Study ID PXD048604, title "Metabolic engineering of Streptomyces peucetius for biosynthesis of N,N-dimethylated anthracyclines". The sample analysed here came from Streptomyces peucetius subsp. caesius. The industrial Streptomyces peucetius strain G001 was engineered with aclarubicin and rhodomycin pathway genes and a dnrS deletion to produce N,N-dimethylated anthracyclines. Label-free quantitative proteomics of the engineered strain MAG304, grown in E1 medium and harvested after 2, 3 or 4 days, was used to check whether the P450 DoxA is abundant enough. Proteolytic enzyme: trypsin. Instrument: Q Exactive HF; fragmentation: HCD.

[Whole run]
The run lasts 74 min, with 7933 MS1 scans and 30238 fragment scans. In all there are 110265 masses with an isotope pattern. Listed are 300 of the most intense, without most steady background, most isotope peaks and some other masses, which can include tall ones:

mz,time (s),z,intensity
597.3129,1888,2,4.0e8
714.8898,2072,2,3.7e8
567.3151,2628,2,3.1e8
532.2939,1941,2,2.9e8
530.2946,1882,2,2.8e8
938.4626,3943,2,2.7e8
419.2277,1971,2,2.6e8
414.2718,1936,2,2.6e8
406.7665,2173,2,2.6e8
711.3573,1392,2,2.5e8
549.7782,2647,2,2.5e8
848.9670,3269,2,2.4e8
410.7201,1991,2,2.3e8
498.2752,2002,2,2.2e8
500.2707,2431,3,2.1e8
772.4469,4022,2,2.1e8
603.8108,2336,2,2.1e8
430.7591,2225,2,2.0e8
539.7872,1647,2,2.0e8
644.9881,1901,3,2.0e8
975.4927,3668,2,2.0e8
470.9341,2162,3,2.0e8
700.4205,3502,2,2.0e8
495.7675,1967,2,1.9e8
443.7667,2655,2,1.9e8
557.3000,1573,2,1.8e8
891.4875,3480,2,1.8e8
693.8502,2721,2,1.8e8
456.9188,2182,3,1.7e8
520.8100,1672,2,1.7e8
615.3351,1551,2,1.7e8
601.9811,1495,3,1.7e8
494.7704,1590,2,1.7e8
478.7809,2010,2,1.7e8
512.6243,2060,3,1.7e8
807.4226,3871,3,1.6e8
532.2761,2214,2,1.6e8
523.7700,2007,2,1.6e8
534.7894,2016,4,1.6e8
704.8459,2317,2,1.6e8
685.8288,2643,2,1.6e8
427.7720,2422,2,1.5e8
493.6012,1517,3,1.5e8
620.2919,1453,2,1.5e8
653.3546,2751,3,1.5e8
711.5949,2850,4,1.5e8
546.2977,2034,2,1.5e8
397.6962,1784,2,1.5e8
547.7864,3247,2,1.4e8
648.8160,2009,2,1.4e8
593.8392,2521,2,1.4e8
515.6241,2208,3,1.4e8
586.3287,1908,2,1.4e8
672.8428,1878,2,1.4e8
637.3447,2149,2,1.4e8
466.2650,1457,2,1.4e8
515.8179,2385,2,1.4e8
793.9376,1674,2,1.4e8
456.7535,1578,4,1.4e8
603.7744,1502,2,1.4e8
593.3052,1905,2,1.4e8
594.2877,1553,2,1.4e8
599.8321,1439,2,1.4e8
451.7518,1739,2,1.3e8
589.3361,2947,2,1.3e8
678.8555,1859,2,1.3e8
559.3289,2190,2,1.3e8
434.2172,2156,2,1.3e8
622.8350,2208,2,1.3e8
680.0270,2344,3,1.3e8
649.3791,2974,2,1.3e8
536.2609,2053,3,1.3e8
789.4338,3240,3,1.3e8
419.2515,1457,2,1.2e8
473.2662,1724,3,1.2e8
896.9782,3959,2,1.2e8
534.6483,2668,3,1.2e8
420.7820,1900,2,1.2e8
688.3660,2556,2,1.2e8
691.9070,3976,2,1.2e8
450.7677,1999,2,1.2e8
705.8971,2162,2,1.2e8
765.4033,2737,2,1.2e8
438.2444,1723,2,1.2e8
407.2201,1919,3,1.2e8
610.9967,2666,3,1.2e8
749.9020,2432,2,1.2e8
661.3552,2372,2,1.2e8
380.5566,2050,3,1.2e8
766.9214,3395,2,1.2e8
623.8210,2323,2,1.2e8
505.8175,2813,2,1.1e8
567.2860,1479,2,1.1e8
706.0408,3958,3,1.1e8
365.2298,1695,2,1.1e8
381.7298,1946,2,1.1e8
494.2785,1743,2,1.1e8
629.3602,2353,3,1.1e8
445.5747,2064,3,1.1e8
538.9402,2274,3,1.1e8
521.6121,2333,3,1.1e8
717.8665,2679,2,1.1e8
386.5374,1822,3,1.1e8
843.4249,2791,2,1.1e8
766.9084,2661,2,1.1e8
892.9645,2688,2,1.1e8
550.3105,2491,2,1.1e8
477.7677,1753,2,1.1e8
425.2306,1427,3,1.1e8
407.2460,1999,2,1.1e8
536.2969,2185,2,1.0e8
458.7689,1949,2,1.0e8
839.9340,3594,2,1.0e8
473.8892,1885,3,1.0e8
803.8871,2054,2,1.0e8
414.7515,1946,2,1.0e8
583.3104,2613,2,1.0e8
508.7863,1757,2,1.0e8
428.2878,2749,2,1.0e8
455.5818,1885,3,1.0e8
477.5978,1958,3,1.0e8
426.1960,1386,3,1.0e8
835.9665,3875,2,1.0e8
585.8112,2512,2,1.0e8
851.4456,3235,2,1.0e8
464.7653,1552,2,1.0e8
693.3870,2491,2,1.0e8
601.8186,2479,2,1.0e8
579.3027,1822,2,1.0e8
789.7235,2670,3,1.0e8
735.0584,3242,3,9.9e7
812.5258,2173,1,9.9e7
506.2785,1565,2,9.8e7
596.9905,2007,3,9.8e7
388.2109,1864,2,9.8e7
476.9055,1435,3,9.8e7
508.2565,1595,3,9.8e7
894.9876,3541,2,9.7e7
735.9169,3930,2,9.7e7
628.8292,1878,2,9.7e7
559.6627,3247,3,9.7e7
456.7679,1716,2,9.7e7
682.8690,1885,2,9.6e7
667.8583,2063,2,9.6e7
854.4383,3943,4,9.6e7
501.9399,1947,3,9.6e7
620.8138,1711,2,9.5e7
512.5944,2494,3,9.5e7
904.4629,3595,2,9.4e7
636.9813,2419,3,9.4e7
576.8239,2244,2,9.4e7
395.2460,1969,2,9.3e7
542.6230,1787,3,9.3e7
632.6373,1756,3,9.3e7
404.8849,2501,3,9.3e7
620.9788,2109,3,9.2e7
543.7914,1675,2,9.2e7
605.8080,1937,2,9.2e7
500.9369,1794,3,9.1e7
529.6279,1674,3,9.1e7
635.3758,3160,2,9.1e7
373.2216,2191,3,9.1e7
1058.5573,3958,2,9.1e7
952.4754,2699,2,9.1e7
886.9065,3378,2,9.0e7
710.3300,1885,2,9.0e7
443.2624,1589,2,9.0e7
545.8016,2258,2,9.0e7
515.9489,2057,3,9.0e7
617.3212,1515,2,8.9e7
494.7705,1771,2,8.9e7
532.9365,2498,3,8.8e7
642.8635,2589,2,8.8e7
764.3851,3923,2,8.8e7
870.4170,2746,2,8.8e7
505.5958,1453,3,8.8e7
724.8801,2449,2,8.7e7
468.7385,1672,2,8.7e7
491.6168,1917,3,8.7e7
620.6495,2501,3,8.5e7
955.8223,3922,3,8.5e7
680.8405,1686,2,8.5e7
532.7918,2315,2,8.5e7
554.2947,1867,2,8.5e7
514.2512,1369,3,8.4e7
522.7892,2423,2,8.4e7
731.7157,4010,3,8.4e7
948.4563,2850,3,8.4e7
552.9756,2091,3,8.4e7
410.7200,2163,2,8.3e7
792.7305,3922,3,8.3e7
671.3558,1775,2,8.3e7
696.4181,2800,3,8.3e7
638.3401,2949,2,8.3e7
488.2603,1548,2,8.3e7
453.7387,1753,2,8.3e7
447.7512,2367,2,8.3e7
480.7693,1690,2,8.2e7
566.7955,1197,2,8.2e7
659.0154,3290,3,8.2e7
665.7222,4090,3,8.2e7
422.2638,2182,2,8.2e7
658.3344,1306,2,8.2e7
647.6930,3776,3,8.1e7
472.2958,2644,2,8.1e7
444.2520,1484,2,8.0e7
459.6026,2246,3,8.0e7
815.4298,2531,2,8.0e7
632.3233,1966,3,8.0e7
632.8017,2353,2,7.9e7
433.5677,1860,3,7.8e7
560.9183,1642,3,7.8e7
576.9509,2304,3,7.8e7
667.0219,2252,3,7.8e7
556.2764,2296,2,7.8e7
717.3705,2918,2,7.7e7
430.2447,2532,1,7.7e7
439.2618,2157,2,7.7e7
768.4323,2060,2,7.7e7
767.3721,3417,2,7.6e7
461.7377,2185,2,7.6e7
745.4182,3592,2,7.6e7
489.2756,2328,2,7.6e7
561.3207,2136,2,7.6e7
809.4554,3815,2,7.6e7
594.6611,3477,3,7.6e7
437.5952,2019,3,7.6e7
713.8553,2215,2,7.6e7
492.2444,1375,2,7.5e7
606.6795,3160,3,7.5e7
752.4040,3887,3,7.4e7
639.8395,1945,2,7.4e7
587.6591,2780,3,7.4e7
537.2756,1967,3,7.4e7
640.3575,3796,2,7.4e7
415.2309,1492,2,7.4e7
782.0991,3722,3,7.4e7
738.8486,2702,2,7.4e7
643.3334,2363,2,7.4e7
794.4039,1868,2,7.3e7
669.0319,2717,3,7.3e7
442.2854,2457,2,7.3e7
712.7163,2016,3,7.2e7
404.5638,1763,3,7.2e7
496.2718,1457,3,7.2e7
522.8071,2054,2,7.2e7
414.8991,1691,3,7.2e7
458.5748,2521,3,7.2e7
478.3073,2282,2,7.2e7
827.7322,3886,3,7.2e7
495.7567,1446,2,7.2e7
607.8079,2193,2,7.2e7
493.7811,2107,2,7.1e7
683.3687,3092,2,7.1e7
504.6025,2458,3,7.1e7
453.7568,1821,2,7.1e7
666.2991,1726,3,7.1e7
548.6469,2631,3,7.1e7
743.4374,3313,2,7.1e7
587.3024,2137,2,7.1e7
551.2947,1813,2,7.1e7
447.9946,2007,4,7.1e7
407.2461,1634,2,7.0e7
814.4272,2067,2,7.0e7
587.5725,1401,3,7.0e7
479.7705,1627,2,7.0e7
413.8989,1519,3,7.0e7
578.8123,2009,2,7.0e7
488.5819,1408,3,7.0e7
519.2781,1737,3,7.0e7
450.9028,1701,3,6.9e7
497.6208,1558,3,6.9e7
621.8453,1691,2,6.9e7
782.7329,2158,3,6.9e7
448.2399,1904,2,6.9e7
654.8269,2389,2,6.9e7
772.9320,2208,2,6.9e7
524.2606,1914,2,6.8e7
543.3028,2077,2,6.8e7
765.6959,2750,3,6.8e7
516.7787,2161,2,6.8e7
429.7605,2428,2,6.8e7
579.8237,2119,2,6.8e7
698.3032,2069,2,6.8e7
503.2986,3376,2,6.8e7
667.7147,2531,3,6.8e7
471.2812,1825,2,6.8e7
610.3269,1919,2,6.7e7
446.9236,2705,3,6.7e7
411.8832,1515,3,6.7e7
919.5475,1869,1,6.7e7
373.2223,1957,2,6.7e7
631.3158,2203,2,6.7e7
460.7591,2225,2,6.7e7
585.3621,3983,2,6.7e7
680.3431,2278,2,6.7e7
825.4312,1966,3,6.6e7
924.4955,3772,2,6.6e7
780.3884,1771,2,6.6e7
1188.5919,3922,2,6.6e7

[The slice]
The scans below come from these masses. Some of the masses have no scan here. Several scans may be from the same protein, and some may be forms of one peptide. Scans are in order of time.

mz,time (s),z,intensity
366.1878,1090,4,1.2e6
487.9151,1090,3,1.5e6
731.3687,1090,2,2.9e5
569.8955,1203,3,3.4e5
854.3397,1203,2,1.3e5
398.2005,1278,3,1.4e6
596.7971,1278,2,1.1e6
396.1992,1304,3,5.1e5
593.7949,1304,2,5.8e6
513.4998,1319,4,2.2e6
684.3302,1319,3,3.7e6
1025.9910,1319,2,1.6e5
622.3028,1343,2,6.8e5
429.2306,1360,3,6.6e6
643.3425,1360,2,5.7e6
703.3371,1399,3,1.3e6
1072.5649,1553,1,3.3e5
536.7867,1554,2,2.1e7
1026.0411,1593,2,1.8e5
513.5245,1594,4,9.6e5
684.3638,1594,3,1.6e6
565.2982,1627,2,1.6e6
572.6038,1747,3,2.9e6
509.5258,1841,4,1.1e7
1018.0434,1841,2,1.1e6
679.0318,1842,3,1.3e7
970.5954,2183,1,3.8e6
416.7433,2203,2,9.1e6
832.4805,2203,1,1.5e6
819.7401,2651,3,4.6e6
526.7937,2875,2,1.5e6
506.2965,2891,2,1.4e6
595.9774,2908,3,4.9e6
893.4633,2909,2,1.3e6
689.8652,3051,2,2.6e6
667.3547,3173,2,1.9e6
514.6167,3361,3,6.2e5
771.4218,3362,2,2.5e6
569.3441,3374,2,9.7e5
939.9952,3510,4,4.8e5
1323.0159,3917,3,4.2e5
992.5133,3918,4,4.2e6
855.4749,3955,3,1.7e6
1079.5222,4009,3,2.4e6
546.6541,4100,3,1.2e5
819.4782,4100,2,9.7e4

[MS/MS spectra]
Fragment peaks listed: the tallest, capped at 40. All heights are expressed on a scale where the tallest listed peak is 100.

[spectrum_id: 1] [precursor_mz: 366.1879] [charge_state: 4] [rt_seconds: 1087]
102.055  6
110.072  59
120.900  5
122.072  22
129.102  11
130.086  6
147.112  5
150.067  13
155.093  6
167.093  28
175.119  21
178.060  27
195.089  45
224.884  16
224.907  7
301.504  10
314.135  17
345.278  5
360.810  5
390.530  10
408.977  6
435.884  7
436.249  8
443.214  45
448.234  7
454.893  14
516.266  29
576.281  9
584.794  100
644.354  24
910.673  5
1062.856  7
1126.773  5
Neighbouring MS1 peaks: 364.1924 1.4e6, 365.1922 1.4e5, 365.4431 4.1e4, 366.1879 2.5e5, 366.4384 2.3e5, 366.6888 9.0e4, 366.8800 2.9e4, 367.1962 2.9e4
Assigned peaks: 584.794 y9 2+, 110.072 imm H, 195.089 GH internal, 516.266 y8 2+, 167.093 GH-CO internal, 644.354 y5, 175.119 y1, 454.893 y11 3+, 129.102 a2, 576.281 y9-NH3 2+, 436.249 y7 2+, 435.884 y10 3+, 448.234 y3
Best match: VGHHC[+57.0215]ARPVC[+57.0215]LR
Est. probability: 0.99

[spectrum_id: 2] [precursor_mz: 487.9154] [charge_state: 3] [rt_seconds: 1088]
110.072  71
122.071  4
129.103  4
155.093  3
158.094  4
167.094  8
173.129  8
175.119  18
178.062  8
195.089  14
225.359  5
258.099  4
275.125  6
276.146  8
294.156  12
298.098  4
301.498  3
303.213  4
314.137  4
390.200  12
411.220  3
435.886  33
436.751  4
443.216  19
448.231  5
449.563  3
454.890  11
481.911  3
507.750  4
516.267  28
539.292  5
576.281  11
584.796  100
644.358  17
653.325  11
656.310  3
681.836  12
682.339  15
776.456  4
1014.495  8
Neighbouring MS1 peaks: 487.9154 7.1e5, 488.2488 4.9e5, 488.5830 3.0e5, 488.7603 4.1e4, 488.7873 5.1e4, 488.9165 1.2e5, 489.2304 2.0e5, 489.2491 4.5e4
The same neutral mass as scan 1, in a different charge state and at about the same time. The peaks in common include scan 1's y1, y3, y5, y8 2+, y9 2+, y10 3+ and y11 3+.
Assigned peaks: 584.796 y9 2+, 110.072 imm H, 435.886 y10 3+, 516.267 y8 2+, 175.119 y1, 644.358 y5, 682.339 y11 2+ 13C, 195.089 GH internal, 681.836 y11 2+, 294.156 b3, 390.200 y9 3+, 454.890 y11 3+, 576.281 y9-NH3 2+, 653.325 y10 2+, 167.094 GH-CO internal, 276.146 b3-H2O, 1014.495 b9, 275.125 HH internal, 448.231 y3, 129.103 a2, 298.098 HC[+57.0215] internal, 507.750 b9 2+, 158.094 y1-NH3, 481.911 precursor-H2O 3+
Best match: VGHHC[+57.0215]ARPVC[+57.0215]LR
Est. probability: 0.99

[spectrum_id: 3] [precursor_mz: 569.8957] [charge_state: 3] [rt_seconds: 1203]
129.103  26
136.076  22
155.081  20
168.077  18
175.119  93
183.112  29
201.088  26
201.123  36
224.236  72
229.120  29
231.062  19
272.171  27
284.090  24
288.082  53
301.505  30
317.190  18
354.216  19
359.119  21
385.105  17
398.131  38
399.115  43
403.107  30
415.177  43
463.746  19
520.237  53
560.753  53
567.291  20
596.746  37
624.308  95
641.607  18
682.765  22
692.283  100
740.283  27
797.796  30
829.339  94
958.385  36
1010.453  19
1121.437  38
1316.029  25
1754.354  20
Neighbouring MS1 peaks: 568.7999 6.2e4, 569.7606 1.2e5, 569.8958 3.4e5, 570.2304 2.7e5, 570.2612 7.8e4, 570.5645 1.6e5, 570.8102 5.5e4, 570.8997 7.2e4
Assigned peaks: 175.119 y1, 288.082 DDG internal, 1121.437 y9, 596.746 y10 2+, 958.385 b9, 201.123 a2, 797.796 y14 2+, 403.107 DDGD internal, 229.120 b2, 740.283 y13 2+, 682.765 y12 2+, 136.076 imm Y, 359.119 DGDA internal
Best match: IDDGDAYAHEDDSER
Est. probability: 0.99

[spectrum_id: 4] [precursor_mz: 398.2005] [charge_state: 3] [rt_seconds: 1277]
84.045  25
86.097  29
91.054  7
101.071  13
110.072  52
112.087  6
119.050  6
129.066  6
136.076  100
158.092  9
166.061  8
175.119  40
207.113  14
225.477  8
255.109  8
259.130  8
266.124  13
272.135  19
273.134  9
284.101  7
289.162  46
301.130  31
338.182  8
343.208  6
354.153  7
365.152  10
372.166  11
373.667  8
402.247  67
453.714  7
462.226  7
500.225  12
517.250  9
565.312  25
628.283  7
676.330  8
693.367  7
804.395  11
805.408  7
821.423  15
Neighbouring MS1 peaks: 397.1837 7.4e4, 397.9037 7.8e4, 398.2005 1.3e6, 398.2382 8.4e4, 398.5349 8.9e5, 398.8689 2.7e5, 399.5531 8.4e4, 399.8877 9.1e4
Assigned peaks: 136.076 imm Y, 402.247 y3, 110.072 imm H, 289.162 y2, 175.119 y1, 301.130 YH internal, 86.097 imm L/I, 84.045 imm Q-NH3, 565.312 y4, 272.135 y2-NH3, 821.423 y6, 207.113 a2, 101.071 imm Q, 266.124 HQ internal, 500.225 b4, 372.166 b3, 804.395 y6-NH3, 273.134 YH-CO internal, 158.092 y1-NH3, 354.153 b3-H2O, 628.283 b5, 693.367 y5, 112.087 imm R-NH3
Best match: AYHQQYLNR
Est. probability: 0.99

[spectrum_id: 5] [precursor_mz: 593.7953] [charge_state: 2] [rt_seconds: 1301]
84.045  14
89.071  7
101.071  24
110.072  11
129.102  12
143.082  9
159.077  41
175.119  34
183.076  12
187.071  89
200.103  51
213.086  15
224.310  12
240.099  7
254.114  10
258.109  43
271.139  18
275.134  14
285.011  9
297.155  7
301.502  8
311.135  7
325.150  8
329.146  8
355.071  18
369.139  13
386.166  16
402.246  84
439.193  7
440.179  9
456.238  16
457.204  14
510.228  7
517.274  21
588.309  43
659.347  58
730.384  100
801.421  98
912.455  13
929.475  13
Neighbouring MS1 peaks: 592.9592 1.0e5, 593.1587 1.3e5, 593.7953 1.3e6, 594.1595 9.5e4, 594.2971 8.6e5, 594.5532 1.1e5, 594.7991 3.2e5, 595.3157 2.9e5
Assigned peaks: 730.384 y8, 801.421 y9, 187.071 b2, 402.246 y4, 659.347 y7, 200.103 AQ internal, 258.109 b3, 588.309 y6, 159.077 a2, 175.119 y1, 101.071 imm Q, 517.274 y5, 271.139 AAQ internal, 456.238 y10-H2O 2+, 386.166 b4, 457.204 b5, 84.045 imm Q-NH3, 369.139 b4-NH3, 929.475 y10, 912.455 y10-NH3, 143.082 AA internal, 440.179 b5-NH3, 329.146 AAAD internal, 439.193 b5-H2O, 510.228 b6-H2O, 240.099 b3-H2O
Best match: DAAQAAAADGAVR
Est. probability: 0.99

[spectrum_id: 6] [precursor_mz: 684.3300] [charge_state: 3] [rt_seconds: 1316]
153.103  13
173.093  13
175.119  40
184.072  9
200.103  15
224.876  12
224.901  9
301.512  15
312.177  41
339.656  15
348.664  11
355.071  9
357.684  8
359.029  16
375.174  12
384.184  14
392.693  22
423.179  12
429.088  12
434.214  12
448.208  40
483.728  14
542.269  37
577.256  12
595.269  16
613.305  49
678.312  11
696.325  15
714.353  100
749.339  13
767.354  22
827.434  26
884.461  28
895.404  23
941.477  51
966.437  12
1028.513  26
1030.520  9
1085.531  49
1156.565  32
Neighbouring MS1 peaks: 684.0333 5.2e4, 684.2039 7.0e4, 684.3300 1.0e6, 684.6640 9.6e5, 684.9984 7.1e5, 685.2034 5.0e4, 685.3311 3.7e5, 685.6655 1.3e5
Assigned peaks: 714.353 y6, 941.477 y9, 613.305 y5, 1085.531 y11, 312.177 y2, 175.119 y1, 448.208 b9 2+, 542.269 y4, 1156.565 y12, 884.461 y8, 1028.513 y10, 827.434 y7, 895.404 b9, 767.354 b8, 595.269 b6, 200.103 AQ internal, 339.656 b7-H2O 2+, 696.325 b7, 384.184 b8 2+, 483.728 b10 2+, 749.339 b8-H2O, 173.093 TA internal, 375.174 b8-H2O 2+, 423.179 b4, 966.437 b10, 434.214 y8-NH3 2+, 577.256 b6-H2O, 678.312 precursor-H2O 3+, 348.664 b7 2+, 357.684 y6 2+
Best match: PMGHTATAQAGSGGLTATEHR
Est. probability: 0.99

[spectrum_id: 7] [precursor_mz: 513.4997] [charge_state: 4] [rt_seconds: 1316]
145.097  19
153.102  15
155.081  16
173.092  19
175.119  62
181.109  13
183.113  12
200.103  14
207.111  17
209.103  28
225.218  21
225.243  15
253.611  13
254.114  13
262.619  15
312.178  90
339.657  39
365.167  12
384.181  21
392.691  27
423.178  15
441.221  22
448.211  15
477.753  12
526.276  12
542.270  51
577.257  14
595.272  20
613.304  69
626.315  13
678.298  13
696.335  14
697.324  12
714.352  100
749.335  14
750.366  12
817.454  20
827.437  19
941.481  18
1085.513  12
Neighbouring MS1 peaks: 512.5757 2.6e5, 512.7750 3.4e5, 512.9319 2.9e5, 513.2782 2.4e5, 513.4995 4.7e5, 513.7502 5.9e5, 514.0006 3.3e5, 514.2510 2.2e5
The same neutral mass as scan 6, at another charge and at about the same time. Shared peaks include scan 6's b9 2+, y1, y2, y4, y5, y6, y7 and y9.
Assigned peaks: 714.352 y6, 312.178 y2, 613.304 y5, 175.119 y1, 542.270 y4, 339.657 b7-H2O 2+, 441.221 y3, 384.181 b8 2+, 595.272 b6, 173.092 TA internal, 827.437 y7, 145.097 TA-CO internal, 941.481 y9, 155.081 TA-H2O internal, 423.178 b4, 262.619 b5 2+, 448.211 b9 2+, 577.257 b6-H2O, 749.335 b8-H2O, 200.103 AQ internal, 696.335 y6-H2O, 678.298 b7-H2O, 253.611 b5-H2O 2+, 697.324 y6-NH3
Best match: PMGHTATAQAGSGGLTATEHR
Est. probability: 0.99

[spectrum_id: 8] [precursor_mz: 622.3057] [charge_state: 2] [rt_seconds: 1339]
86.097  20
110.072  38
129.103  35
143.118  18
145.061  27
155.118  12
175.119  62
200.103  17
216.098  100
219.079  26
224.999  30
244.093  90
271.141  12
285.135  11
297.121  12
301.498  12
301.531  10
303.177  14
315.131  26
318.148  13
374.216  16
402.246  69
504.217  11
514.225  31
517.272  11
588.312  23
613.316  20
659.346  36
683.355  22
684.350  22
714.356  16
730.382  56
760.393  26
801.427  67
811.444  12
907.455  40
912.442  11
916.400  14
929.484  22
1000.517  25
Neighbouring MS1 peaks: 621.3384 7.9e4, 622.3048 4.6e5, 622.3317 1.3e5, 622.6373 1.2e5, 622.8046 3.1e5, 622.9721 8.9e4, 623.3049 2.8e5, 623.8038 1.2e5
Assigned peaks: 216.098 a2, 244.093 b2, 402.246 y4, 801.427 y9, 175.119 y1, 730.382 y8, 659.346 y7, 514.225 b5, 145.061 a1, 315.131 b3, 1000.517 y11, 588.312 y6, 929.484 y10, 200.103 AQ internal, 297.121 b3-H2O, 271.141 AAQ internal, 517.272 y5, 912.442 y10-NH3
Best match: [+57.0215]-DAAQAAAADGAVR
Est. probability: 0.50
Runners-up: D[+57.0215]AAQAAAADGAVR 0.20; another sequence or form 0.30
The peaks do not settle the modification site.

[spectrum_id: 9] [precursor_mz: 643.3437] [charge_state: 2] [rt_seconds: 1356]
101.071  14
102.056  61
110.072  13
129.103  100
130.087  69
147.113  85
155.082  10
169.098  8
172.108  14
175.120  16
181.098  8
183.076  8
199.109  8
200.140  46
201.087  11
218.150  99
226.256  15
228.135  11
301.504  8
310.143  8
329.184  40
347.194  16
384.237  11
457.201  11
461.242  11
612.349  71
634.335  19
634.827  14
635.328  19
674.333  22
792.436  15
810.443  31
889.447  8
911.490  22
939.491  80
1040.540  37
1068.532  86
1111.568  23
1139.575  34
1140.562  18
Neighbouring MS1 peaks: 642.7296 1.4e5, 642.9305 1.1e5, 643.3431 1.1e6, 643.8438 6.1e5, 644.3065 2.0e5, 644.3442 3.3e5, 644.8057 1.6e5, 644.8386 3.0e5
Assigned peaks: 129.103 y1-H2O, 218.150 y2, 1068.532 b9, 147.113 y1, 939.491 b8, 612.349 b5, 130.087 y1-NH3, 102.056 imm E, 200.140 a2, 329.184 y3-H2O, 1040.540 y9-H2O, 1139.575 b10, 810.443 b7, 674.333 y6, 635.328 precursor-NH3 2+ 13C, 634.335 precursor-H2O 2+, 347.194 y3, 792.436 b7-H2O, 634.827 precursor-NH3 2+, 201.087 EA internal, 461.242 b8-H2O 2+, 384.237 b3, 228.135 b2, 199.109 PT internal, 183.076 EA-H2O internal, 181.098 PT-H2O internal
Best match: NIRVEPTEEAK
Est. probability: 0.99

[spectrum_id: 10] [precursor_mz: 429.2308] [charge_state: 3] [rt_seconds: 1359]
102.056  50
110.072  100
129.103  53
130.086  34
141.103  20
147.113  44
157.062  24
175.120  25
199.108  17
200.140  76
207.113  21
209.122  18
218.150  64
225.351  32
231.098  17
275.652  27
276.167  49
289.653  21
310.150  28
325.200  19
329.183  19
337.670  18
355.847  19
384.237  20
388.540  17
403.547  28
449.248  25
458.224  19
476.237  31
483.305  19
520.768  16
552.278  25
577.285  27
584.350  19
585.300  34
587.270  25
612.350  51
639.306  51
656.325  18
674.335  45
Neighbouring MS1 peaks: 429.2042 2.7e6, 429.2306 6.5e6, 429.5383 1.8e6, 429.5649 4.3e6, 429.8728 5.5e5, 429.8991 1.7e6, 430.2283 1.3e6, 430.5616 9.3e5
The same neutral mass as scan 9, at another charge and at about the same time. The peaks in common include that scan's b3, b5, y1, y2 and y6.
Assigned peaks: 200.140 a2, 218.150 y2, 129.103 y1-H2O, 612.350 b5, 102.056 imm E, 674.335 y6, 147.113 y1, 130.086 y1-NH3, 476.237 y4, 577.285 y5, 384.237 b3, 329.183 y3-H2O, 584.350 a5, 483.305 b4, 458.224 y4-H2O, 337.670 y6 2+, 656.325 y6-H2O, 520.768 y9-H2O 2+
Best match: NIRVEPTEEAK
Est. probability: 0.99

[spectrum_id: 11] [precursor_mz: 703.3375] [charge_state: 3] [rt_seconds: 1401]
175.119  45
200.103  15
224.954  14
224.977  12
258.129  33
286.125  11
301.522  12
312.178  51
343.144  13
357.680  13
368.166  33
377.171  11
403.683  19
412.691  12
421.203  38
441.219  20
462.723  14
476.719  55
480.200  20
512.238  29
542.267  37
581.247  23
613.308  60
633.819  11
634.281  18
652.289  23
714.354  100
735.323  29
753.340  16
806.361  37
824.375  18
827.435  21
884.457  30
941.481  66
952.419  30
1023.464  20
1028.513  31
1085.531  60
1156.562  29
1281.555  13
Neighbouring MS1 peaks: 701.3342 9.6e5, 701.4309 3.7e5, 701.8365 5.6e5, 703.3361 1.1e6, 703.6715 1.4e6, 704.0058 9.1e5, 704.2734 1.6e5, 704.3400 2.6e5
Relative to scan 7, the neutral mass is about 57.02 Da heavier. Recurring here: that scan's y1, y2, y3, y4, y5, y6, y7 and y9. Moved by the same mass, divided by the ion's charge: that scan's b4 to 480.200, b6 to 652.289, b8 2+ to 412.691, b9 2+ to 476.719.
Assigned peaks: 714.354 y6, 941.481 y9, 613.308 y5, 1085.531 y11, 476.719 b9 2+, 312.178 y2, 175.119 y1, 806.361 b8-H2O, 542.267 y4, 258.129 a2, 368.166 b7-H2O 2+, 1028.513 y10, 952.419 b9, 884.457 y8, 1156.562 y12, 512.238 b10 2+, 735.323 b7-H2O, 581.247 b5, 652.289 b6, 827.435 y7, 1023.464 b10, 480.200 b4, 441.219 y3, 403.683 b8-H2O 2+, 634.281 b6-H2O, 824.375 b8, 753.340 b7, 200.103 AQ internal, 462.723 y9-NH3 2+, 357.680 y6 2+, 343.144 b3, 1281.555 b14, 412.691 b8 2+, 286.125 b2, 633.819 y13-H2O 2+, 377.171 b7 2+
Best match: [+57.0215]-PMGHTATAQAGSGGLTATEHR
Est. probability: 0.75
Runners-up: another sequence or form 0.25

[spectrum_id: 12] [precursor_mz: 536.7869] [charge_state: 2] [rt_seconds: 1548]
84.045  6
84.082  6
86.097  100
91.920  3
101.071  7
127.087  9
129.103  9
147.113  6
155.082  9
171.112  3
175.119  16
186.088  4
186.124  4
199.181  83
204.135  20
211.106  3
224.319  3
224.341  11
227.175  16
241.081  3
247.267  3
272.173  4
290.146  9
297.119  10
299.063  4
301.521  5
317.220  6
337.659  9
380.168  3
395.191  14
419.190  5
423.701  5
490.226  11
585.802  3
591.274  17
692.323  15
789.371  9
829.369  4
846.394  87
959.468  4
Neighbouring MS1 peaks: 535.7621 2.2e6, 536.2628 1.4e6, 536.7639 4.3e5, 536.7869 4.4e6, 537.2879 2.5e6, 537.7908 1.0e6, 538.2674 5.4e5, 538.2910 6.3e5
Assigned peaks: 86.097 imm L/I, 846.394 y8, 199.181 a2, 591.274 y5, 175.119 y1, 227.175 b2, 692.323 y6, 395.191 y7 2+, 490.226 y4, 789.371 y7, 337.659 y6-H2O 2+, 155.082 GP internal, 290.146 y2, 127.087 GP-CO internal, 84.045 imm E-H2O, 419.190 y3, 423.701 y8 2+, 829.369 y8-NH3, 171.112 IG internal
Best match: IIGPTTAEDR
Est. probability: 0.99

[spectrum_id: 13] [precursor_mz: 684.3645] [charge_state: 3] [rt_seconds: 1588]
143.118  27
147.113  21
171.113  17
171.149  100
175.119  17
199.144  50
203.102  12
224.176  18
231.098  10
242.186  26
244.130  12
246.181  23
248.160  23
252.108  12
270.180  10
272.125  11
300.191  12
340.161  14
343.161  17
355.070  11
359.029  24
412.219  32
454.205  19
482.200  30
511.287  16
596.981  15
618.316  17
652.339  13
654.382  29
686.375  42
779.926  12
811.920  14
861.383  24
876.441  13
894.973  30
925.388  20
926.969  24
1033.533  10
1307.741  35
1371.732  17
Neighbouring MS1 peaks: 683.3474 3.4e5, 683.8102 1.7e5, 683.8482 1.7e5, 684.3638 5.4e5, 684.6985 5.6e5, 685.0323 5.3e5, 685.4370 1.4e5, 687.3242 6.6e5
Assigned peaks: 171.149 a2, 199.144 b2, 686.375 y13 2+, 1307.741 y13-CH4SO, 894.973 y18-CH4SO 2+, 926.969 y18 2+, 248.160 y2, 147.113 y1, 1371.732 y13, 618.316 y18 3+, 811.920 y16 2+, 876.441 y17 2+, 779.926 y16-CH4SO 2+, 300.191 b3, 252.108 GGH internal
Best match: VVTEGGHPASGRPQLM[+15.9949]GITK
Est. probability: 0.90

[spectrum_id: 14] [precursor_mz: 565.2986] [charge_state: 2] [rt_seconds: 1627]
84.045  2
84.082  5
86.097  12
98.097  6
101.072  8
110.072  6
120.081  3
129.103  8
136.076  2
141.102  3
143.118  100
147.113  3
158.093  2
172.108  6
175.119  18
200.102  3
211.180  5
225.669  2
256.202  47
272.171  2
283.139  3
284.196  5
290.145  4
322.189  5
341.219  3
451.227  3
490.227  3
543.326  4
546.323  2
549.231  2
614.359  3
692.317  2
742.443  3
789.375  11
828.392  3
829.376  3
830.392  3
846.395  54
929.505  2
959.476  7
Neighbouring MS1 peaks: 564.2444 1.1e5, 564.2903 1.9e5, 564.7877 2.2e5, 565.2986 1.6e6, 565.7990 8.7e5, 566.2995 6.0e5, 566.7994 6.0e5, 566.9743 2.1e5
Relative to scan 12, the neutral mass is about 57.02 Da heavier. Shared peaks include that scan's y1, y2, y4, y6, y7 and y8. Moved by the same mass: scan 12's b2 to 284.196.
Assigned peaks: 143.118 a1, 846.395 y8, 256.202 a2, 175.119 y1, 86.097 imm L/I, 789.375 y7, 959.476 y9, 284.196 b2, 290.145 y2, 341.219 b3, 828.392 y8-H2O, 829.376 y8-NH3, 490.227 y4, 84.045 imm E-H2O, 692.317 y6, 158.093 y1-NH3
Best match: [+57.0215]-IIGPTTAEDR
Est. probability: 0.85
Runners-up: another sequence or form 0.15

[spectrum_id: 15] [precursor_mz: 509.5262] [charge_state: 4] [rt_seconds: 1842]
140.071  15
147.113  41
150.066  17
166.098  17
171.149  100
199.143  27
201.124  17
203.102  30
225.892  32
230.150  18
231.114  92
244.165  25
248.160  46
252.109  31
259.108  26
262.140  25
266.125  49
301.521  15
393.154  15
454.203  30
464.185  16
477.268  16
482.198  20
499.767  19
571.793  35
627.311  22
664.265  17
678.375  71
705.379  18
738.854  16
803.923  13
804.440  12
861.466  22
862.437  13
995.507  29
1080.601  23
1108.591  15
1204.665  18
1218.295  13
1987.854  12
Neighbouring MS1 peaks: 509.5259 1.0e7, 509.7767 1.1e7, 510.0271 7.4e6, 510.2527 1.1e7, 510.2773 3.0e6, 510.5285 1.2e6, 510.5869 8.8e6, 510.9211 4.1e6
Relative to scan 13, this peptide measures about 16.00 Da lighter. The peaks in common include that scan's b2, y1 and y2. Moved by the same mass, divided by the ion's charge: scan 13's y13 2+ to 678.375, y16 2+ to 803.923.
Assigned peaks: 171.149 a2, 678.375 y13 2+, 248.160 y2, 147.113 y1, 252.109 GGH internal, 199.143 b2, 230.150 y2-H2O, 201.124 y4-NH3 2+, 803.923 y16 2+
Best match: VVTEGGHPASGRPQLMGITK
Est. probability: 0.90

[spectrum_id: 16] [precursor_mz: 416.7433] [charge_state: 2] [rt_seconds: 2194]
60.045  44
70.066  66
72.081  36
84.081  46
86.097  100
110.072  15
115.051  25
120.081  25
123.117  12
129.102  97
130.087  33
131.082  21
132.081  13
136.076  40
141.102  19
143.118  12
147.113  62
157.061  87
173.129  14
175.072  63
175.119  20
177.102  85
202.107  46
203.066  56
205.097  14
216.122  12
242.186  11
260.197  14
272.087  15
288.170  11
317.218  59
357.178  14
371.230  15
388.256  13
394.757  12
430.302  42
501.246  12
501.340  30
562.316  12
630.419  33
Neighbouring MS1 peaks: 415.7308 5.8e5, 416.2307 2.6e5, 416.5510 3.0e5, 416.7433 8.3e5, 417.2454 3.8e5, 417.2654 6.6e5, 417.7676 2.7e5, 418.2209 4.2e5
Assigned peaks: 86.097 imm L/I, 129.102 y1-H2O, 175.072 a2, 147.113 y1, 317.218 y3, 203.066 b2, 84.081 imm K-NH3, 60.045 a1, 430.302 y4, 130.087 y1-NH3, 630.419 y6, 371.230 SLIG internal, 272.087 b3-H2O, 260.197 y2, 242.186 y2-H2O
Best match: SDSLIGLK
Est. probability: 0.99

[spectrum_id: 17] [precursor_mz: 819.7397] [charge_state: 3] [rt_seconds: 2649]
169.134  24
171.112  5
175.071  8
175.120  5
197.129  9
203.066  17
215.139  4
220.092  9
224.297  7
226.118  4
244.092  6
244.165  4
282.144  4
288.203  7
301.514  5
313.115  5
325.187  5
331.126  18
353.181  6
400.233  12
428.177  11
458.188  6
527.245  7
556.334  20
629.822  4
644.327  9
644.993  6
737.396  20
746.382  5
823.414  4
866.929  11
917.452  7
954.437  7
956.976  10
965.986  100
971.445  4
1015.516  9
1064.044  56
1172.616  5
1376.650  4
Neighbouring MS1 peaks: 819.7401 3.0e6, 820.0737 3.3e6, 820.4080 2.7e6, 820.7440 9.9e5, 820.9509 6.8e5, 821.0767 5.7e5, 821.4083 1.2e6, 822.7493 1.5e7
Assigned peaks: 965.986 y18 2+, 1064.044 y20 2+, 169.134 PV-CO internal, 737.396 y13 2+, 556.334 y4, 331.126 b3, 203.066 b2, 400.233 y3, 866.929 y16 2+, 428.177 b4, 956.976 y18-H2O 2+, 1015.516 y19 2+, 197.129 PV internal, 175.071 a2, 917.452 y17 2+, 954.437 y9-NH3, 527.245 b5, 458.188 PTSGD internal, 244.092 DQ internal, 325.187 QPV internal, 171.112 IG internal, 313.115 b3-H2O, 175.120 y1, 823.414 y15 2+, 226.118 QP internal
Best match: SDQPVPTSGDIYLIGGGEDRPQR
Est. probability: 0.99

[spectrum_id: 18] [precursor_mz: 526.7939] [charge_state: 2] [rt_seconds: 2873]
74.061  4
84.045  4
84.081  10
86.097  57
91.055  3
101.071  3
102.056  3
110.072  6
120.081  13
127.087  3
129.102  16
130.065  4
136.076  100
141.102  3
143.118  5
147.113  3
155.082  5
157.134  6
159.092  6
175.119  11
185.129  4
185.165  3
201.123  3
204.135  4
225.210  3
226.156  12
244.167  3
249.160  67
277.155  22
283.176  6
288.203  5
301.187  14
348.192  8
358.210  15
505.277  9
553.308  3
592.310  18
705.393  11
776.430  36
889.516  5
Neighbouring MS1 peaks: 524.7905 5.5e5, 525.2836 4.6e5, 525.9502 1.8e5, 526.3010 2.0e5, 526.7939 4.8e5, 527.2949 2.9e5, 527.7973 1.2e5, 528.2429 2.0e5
Assigned peaks: 136.076 imm Y, 249.160 a2, 86.097 imm L/I, 776.430 y8, 277.155 b2, 592.310 y6, 358.210 y4, 301.187 y3, 120.081 imm F, 226.156 PK internal, 705.393 y7, 84.081 imm K-NH3, 505.277 y5, 348.192 b3, 283.176 y3-H2O, 157.134 LA-CO internal, 889.516 y9, 155.082 GP internal, 185.129 LA internal, 204.135 y2, 201.123 IS internal, 127.087 GP-CO internal
Best match: YLAISFGPKG
Est. probability: 0.99

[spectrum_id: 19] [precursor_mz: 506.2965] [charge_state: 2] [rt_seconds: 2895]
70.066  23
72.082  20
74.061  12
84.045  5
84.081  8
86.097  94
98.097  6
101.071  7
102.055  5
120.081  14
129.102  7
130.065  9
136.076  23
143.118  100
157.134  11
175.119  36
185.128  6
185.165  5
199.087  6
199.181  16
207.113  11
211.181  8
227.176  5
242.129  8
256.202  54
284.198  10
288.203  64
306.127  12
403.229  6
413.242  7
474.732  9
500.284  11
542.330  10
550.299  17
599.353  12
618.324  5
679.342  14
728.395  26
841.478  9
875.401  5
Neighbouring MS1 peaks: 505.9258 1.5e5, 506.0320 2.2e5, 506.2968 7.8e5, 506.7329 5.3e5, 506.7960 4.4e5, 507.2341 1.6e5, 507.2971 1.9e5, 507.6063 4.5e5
Assigned peaks: 143.118 a1, 86.097 imm L/I, 288.203 y2, 256.202 a2, 175.119 y1, 728.395 y6, 70.066 imm P, 72.082 imm V, 599.353 y5, 500.284 y4, 284.198 b2, 841.478 y7, 242.129 y4-NH3 2+, 413.242 b3, 403.229 y3, 84.045 imm E-H2O, 102.055 imm E
Best match: [+57.0215]-LLEVPDLR
Est. probability: 0.90

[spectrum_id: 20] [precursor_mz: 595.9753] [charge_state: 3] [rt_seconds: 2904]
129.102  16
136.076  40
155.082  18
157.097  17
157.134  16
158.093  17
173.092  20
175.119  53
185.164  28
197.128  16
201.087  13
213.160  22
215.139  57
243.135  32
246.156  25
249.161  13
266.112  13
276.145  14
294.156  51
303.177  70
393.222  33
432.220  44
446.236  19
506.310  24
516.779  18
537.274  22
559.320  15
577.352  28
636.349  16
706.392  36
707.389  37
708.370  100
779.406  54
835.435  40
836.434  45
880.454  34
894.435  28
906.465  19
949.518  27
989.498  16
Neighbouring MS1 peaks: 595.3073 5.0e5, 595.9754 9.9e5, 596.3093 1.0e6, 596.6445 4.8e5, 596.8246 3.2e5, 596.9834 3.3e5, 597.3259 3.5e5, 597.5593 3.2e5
Assigned peaks: 708.370 y6, 303.177 y3, 779.406 y7, 175.119 y1, 294.156 b3, 432.220 y4, 136.076 imm Y, 835.435 b8, 706.392 b7, 880.454 y8, 393.222 b4, 577.352 b6, 185.164 VL-CO internal, 246.156 y2, 506.310 b5, 213.160 VL internal, 173.092 AT internal, 906.465 b9, 155.082 AT-H2O internal, 158.093 y1-NH3, 157.097 b2, 129.102 a2, 989.498 b10-H2O, 276.145 b3-H2O, 201.087 AE internal
Best match: GVHVLAEEATALYEGAR
Est. probability: 0.99

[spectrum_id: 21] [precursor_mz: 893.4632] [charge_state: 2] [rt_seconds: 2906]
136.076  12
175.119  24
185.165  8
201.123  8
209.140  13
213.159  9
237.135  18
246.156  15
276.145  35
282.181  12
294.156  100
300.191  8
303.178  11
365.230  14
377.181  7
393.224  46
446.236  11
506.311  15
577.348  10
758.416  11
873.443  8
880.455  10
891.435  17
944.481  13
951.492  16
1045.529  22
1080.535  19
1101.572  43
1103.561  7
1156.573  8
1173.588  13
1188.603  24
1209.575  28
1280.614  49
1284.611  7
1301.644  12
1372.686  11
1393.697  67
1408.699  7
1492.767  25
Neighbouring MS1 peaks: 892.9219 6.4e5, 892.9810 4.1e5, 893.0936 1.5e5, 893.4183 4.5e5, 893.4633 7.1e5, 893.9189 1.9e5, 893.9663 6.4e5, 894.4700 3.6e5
Same neutral mass as scan 20, at another charge and at about the same time. Shared peaks include scan 20's b3, b4, b5, b6, y1, y2, y3 and y8.
Assigned peaks: 294.156 b3, 1393.697 y13, 1280.614 y12, 393.224 b4, 276.145 b3-H2O, 1209.575 y11, 1492.767 y14, 175.119 y1, 1080.535 y10, 237.135 VH internal, 951.492 y9, 246.156 y2, 506.311 b5, 365.230 a4, 209.140 VH-CO internal, 136.076 imm Y, 303.178 y3, 880.455 y8, 577.348 b6
Best match: GVHVLAEEATALYEGAR
Est. probability: 0.99
Likely co-fragmented peptide: VLSLAQQTADQAIAEAR [z=2] - 213.159 b2, 300.191 b3, 446.236 y4, 758.416 y7, 873.443 y8, 944.481 y9, 1045.529 y10, 1173.588 y11, 1301.644 y12, 1372.686 y13

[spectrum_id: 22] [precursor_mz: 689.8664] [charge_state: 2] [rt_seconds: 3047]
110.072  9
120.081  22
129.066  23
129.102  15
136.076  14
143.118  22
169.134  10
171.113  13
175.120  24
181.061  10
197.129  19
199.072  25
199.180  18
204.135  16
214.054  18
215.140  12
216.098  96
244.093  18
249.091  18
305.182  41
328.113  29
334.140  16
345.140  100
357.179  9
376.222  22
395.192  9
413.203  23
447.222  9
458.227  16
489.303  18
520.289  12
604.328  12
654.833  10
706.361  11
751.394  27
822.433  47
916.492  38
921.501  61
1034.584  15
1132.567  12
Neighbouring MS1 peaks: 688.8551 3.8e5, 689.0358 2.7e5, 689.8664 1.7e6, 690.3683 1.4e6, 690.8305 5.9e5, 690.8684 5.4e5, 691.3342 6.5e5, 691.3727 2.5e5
Assigned peaks: 345.140 b3, 216.098 b2, 921.501 y9, 822.433 y8, 305.182 y3, 328.113 b3-NH3, 751.394 y7, 199.072 b2-NH3, 120.081 imm F, 143.118 VA-CO internal, 376.222 y4, 244.093 NE internal, 489.303 y5, 334.140 AFD internal, 204.135 y2, 458.227 b4, 1034.584 y10, 129.102 y1-H2O, 171.113 VA internal, 604.328 y6, 357.179 NEI internal, 447.222 AFDL internal
Best match: TNEIVAFDLATGK
Est. probability: 0.99

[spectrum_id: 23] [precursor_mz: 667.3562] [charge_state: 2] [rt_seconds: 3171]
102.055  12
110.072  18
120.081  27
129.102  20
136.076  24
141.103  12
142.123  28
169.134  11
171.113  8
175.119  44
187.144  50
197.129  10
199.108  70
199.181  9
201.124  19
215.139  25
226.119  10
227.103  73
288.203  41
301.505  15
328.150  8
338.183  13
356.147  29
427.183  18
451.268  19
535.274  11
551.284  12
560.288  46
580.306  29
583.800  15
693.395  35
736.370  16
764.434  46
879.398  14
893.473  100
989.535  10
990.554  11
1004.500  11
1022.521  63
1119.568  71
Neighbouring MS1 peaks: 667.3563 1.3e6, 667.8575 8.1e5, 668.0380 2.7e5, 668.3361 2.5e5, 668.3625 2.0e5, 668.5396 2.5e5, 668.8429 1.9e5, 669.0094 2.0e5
Assigned peaks: 893.473 y7, 227.103 PE internal, 1119.568 y9, 199.108 TP internal, 1022.521 y8, 187.144 a2, 764.434 y6, 560.288 y9 2+, 175.119 y1, 693.395 y5, 356.147 PEE internal, 580.306 y4, 215.139 b2, 136.076 imm Y, 451.268 y3, 427.183 PEEA internal, 338.183 y2, 102.055 imm E, 551.284 y9-H2O 2+, 1004.500 y8-H2O, 197.129 b2-H2O, 328.150 TPE internal, 171.113 TP-CO internal
Best match: ITPEEALELYR
Est. probability: 0.99

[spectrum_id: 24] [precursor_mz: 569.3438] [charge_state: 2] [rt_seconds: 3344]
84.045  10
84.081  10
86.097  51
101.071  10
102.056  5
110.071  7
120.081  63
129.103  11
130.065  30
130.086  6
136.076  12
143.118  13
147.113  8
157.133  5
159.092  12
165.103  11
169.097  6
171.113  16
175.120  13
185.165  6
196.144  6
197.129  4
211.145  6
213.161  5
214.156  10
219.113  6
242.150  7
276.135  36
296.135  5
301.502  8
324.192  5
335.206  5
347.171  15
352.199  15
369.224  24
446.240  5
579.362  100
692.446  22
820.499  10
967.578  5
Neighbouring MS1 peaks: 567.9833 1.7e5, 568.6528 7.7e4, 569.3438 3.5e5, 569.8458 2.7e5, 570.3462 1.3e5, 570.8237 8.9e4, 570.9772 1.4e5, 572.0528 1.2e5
Assigned peaks: 579.362 y5, 120.081 imm F, 86.097 imm L/I, 276.135 FQ internal, 369.224 y3, 692.446 y6, 171.113 b2, 352.199 y3-NH3, 347.171 AFQ internal, 175.120 y1, 143.118 a2, 101.071 imm Q, 84.045 imm Q-NH3, 214.156 QL-CO internal, 820.499 y7, 242.150 QL internal, 211.145 LP internal, 219.113 AF internal, 967.578 y8, 446.240 b4
Best match: VAFQLPLPPR
Est. probability: 0.99

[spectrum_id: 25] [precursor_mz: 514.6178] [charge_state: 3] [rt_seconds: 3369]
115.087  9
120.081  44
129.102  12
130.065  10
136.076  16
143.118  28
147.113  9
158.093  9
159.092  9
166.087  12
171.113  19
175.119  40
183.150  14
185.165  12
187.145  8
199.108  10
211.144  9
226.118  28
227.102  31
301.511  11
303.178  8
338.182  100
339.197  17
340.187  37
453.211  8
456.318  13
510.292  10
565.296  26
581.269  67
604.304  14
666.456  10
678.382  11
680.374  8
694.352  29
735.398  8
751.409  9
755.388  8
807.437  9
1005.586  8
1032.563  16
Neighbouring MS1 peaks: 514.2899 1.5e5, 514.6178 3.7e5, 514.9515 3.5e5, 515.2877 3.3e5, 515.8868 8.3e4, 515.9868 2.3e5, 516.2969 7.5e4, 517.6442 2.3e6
Assigned peaks: 338.182 y2, 581.269 y5, 175.119 y1, 340.187 PEL internal, 227.102 PE internal, 694.352 y6, 143.118 a2, 226.118 PQ internal, 565.296 PELPQ internal, 171.113 b2, 136.076 imm Y, 183.150 LP-CO internal, 678.382 PELPQI internal, 510.292 b5, 199.108 PE-CO internal, 211.144 LP internal, 158.093 y1-NH3, 807.437 y7, 453.211 y3, 735.398 b7
Best match: VAPELPQILGADYR
Est. probability: 0.99

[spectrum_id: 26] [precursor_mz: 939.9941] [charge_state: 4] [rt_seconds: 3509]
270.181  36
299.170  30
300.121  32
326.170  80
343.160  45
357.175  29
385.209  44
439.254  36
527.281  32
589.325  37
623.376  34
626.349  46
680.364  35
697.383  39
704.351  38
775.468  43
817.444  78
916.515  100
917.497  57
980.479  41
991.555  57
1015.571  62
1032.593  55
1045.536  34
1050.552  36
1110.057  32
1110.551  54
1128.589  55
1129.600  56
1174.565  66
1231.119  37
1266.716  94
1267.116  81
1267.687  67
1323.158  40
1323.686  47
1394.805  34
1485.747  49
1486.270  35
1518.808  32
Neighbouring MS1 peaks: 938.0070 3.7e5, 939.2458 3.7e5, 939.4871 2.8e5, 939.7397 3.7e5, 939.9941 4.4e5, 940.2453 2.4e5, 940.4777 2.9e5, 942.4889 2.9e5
Assigned peaks: 326.170 PDI internal, 1174.565 y23 2+, 1015.571 y11-NH3, 1032.593 y11, 1110.551 y22 2+ 13C, 1485.747 y29 2+, 626.349 b6, 343.160 VEN internal, 775.468 y8, 980.479 y20-NH3 2+, 697.383 b7, 1231.119 y24 2+, 439.254 PDIL internal, 270.181 b3, 680.364 b7-NH3, 1045.536 y21 2+, 623.376 PDILAL internal, 1110.057 y22 2+, 300.121 SPD internal, 1518.808 b15-NH3, 299.170 NLA internal, 357.175 ENL internal
Best match: AVVENLASPDILALEEIQDDTGAKNDGTVSAAGTLKK via the M+3 peak
Est. probability: 0.90

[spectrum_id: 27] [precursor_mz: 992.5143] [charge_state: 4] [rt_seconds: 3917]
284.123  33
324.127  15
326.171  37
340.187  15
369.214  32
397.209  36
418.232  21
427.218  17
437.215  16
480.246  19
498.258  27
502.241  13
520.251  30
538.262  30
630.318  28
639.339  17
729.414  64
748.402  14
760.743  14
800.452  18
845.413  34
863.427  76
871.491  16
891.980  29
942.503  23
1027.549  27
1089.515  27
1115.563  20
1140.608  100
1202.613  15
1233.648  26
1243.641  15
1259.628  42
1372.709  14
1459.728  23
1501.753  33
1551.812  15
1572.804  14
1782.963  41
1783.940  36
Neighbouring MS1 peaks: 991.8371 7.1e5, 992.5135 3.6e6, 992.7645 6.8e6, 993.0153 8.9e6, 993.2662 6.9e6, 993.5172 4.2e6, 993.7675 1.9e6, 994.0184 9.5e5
Assigned peaks: 1140.608 y22 2+, 863.427 b8, 729.414 y7, 1259.628 b12, 1782.963 y17, 326.171 PLD internal, 397.209 PELG internal, 845.413 b8-H2O, 284.123 PEG internal, 1501.753 b14, 369.214 GITP internal, 538.262 b5, 520.251 b5-H2O, 891.980 y17 2+, 630.318 b12 2+, 1027.549 y20 2+, 498.258 PEGIT internal, 1089.515 b10, 1233.648 y23 2+, 1459.728 y14, 942.503 y18 2+, 418.232 y4, 1115.563 y11, 800.452 y8, 427.218 TPLD internal, 639.339 PELGIE internal, 871.491 y9, 437.215 b4, 340.187 PEL internal, 1243.641 y12, 324.127 b3, 1202.613 b11, 1372.709 b13, 748.402 b7, 1572.804 y15, 760.743 y22 3+
Best match: EHGITPLDPELGIEWPEGITPLLSEKDEAAPTLAEAK
Est. probability: 0.99

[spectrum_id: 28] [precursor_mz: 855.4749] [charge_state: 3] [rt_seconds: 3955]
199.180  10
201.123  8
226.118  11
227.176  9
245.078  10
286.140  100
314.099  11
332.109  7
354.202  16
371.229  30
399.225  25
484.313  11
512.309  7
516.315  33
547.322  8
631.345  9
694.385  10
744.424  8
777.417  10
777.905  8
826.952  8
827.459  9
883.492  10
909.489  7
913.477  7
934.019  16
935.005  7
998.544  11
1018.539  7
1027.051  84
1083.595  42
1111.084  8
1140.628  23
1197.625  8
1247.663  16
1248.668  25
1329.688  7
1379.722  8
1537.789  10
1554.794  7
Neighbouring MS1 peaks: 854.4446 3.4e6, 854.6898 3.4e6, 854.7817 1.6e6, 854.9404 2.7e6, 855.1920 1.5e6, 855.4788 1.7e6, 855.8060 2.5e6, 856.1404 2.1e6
Assigned peaks: 286.140 b3, 1027.051 y18 2+, 1083.595 y9, 516.315 y4, 371.229 a4, 399.225 b4, 1140.628 y10, 934.019 y16 2+, 998.544 y17 2+, 484.313 a5, 777.417 y13 2+, 199.180 LL-CO internal, 883.492 y15 2+, 827.459 y14 2+ 13C, 631.345 y5, 227.176 LL internal, 744.424 y6, 1379.722 y12-H2O, 826.952 y14 2+, 1018.539 y18-NH3 2+, 512.309 b5
Best match: LGDLLGETLVRQEGPELLDLVER
Est. probability: 0.99

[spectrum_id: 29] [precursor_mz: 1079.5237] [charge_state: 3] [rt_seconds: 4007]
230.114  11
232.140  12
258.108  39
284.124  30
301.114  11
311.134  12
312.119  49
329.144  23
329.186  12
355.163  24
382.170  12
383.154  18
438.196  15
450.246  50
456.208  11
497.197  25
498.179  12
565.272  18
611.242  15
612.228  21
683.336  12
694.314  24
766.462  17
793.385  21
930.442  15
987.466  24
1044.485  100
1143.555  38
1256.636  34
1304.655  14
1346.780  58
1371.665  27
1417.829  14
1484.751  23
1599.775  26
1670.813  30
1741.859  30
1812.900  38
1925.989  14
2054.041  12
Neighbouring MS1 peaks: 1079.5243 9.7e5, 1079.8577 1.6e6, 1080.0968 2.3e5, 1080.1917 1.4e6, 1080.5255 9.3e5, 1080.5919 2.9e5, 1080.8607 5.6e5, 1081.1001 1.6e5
Assigned peaks: 1044.485 y10, 450.246 y4, 312.119 b3-NH3, 258.108 b2, 1812.900 y18, 1143.555 y11, 1256.636 y12, 1741.859 y17, 284.124 PAD internal, 1670.813 y16, 1371.665 y13, 1599.775 y15, 497.197 b5-H2O, 987.466 y9, 694.314 y6, 355.163 PADA internal, 1484.751 y14, 329.144 b3, 793.385 y7, 612.228 b6-NH3, 383.154 b4-NH3, 565.272 y5, 611.242 b6-H2O, 930.442 y8, 1304.655 y26 2+, 382.170 b4-H2O, 498.179 b5-NH3, 2054.041 y20, 232.140 y2, 311.134 b3-H2O, 230.114 a2, 301.114 ADN internal, 456.208 PADAT internal
Best match: QEAADNPADATVQIAAADLDLVGGHVEDAFGR
Est. probability: 0.99

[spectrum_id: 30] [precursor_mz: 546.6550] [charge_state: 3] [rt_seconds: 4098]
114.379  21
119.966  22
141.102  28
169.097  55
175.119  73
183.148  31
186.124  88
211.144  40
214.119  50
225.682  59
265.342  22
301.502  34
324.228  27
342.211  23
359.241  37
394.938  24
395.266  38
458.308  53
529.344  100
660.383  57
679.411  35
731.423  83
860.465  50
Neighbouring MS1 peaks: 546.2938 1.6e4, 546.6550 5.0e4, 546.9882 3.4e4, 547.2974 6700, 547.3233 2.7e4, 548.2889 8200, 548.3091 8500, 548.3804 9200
Assigned peaks: 529.344 y5, 186.124 a2, 731.423 y7, 175.119 y1, 660.383 y6, 169.097 AP internal, 458.308 y4, 860.465 y8, 214.119 b2, 211.144 PL internal, 395.266 APLL internal, 359.241 y3, 679.411 b7, 183.148 PL-CO internal, 141.102 AP-CO internal, 324.228 PLL internal, 342.211 y3-NH3
Best match: NVAPLLAVEAMAVALR
Est. probability: 0.99

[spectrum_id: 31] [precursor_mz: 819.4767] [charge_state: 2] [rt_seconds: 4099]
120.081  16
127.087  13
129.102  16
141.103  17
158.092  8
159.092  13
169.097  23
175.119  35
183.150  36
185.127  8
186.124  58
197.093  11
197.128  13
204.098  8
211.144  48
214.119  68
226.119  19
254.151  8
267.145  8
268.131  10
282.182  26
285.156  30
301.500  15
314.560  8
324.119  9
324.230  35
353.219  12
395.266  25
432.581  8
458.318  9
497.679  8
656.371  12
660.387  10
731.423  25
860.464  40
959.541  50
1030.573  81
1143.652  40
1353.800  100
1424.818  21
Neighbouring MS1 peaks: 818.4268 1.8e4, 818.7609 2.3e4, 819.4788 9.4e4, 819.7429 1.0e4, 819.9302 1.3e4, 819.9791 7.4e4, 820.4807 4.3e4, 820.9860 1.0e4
The same neutral mass as scan 30, in a different charge state and at about the same time. Shared peaks include that scan's b2, y1, y6, y7 and y8.
Assigned peaks: 1353.800 y13, 1030.573 y10, 214.119 b2, 186.124 a2, 959.541 y9, 211.144 PL internal, 1143.652 y11, 860.464 y8, 183.150 PL-CO internal, 324.230 PLL internal, 175.119 y1, 285.156 b3, 282.182 APL internal, 395.266 APLL internal, 731.423 y7, 169.097 AP internal, 1424.818 y14, 141.103 AP-CO internal, 197.093 b2-NH3, 268.131 b3-NH3, 660.387 y6, 185.127 LA internal, 267.145 b3-H2O, 158.092 y1-NH3
Best match: NVAPLLAVEAMAVALR
Est. probability: 0.99

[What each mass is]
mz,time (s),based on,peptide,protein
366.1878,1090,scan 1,VGHHC[+57.0215]ARPVC[+57.0215]LR,cysteine desulfurase (A0ABY6I685)
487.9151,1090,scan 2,VGHHC[+57.0215]ARPVC[+57.0215]LR,cysteine desulfurase (A0ABY6I685)
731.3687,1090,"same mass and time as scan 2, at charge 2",VGHHC[+57.0215]ARPVC[+57.0215]LR,cysteine desulfurase (A0ABY6I685)
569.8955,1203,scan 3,IDDGDAYAHEDDSER,-
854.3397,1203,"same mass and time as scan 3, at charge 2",IDDGDAYAHEDDSER,-
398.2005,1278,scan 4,AYHQQYLNR,-
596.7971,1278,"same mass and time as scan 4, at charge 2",AYHQQYLNR,-
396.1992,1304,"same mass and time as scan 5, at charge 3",DAAQAAAADGAVR,-
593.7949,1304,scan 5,DAAQAAAADGAVR,-
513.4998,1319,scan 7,PMGHTATAQAGSGGLTATEHR,-
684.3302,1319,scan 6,PMGHTATAQAGSGGLTATEHR,-
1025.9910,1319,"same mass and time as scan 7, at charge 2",PMGHTATAQAGSGGLTATEHR,-
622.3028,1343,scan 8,[+57.0215]-DAAQAAAADGAVR (only a guess),-
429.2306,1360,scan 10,NIRVEPTEEAK,rpoC
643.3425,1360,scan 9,NIRVEPTEEAK,rpoC
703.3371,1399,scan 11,[+57.0215]-PMGHTATAQAGSGGLTATEHR (uncertain),-
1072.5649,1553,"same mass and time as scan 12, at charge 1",IIGPTTAEDR,cysteine desulfurase (A0ABY6I685)
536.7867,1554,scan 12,IIGPTTAEDR,cysteine desulfurase (A0ABY6I685)
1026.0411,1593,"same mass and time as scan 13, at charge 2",VVTEGGHPASGRPQLM[+15.9949]GITK,rpoC
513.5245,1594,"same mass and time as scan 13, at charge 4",VVTEGGHPASGRPQLM[+15.9949]GITK,rpoC
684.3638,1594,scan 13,VVTEGGHPASGRPQLM[+15.9949]GITK,rpoC
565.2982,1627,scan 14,[+57.0215]-IIGPTTAEDR,cysteine desulfurase (A0ABY6I685)
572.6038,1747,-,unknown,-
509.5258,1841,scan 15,VVTEGGHPASGRPQLMGITK,rpoC
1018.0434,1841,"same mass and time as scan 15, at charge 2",VVTEGGHPASGRPQLMGITK,rpoC
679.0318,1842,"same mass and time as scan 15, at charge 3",VVTEGGHPASGRPQLMGITK,rpoC
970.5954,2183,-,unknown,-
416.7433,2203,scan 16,SDSLIGLK,rpoC
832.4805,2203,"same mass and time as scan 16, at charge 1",SDSLIGLK,rpoC
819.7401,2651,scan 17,SDQPVPTSGDIYLIGGGEDRPQR,-
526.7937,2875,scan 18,YLAISFGPKG,PQQ-binding-like beta-propeller repeat protein (A0ABY6I6F1)
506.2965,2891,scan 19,[+57.0215]-LLEVPDLR,cysteine desulfurase (A0ABY6I685)
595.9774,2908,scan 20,GVHVLAEEATALYEGAR,cysteine desulfurase (A0ABY6I685)
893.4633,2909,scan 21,GVHVLAEEATALYEGAR,cysteine desulfurase (A0ABY6I685)
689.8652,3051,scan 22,TNEIVAFDLATGK,PQQ-binding-like beta-propeller repeat protein (A0ABY6I6F1)
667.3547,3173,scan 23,ITPEEALELYR,-
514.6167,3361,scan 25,VAPELPQILGADYR,-
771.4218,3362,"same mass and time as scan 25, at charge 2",VAPELPQILGADYR,-
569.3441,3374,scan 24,VAFQLPLPPR,PQQ-binding-like beta-propeller repeat protein (A0ABY6I6F1)
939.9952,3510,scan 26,AVVENLASPDILALEEIQDDTGAKNDGTVSAAGTLKK via the M+3 peak,-
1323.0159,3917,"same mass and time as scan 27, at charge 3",EHGITPLDPELGIEWPEGITPLLSEKDEAAPTLAEAK,-
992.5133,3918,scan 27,EHGITPLDPELGIEWPEGITPLLSEKDEAAPTLAEAK,-
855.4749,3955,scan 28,LGDLLGETLVRQEGPELLDLVER,-
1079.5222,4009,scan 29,QEAADNPADATVQIAAADLDLVGGHVEDAFGR,-
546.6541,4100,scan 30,NVAPLLAVEAMAVALR,-
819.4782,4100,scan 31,NVAPLLAVEAMAVALR,-

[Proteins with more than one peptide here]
- Scans 1, 2, 12, 14, 19, 20 and 21: 4 peptides of cysteine desulfurase (OGH68_08305, A0ABY6I685). These scans cover residues 63-79, 326-343 and 372-383 of its 418 residues.
- Scans 9, 10, 13, 15 and 16: 3 peptides of DNA-directed RNA polymerase subunit beta' (rpoC, A0ABY6I9X6). These scans cover residues 1176-1195, 1225-1232 and 1252-1262 of its 1299 residues.
- Scans 18, 22 and 24: 3 peptides of PQQ-binding-like beta-propeller repeat protein (OGH68_14535, A0ABY6I6F1). These scans cover residues 203-212, 494-506 and 607-616 of its 616 residues.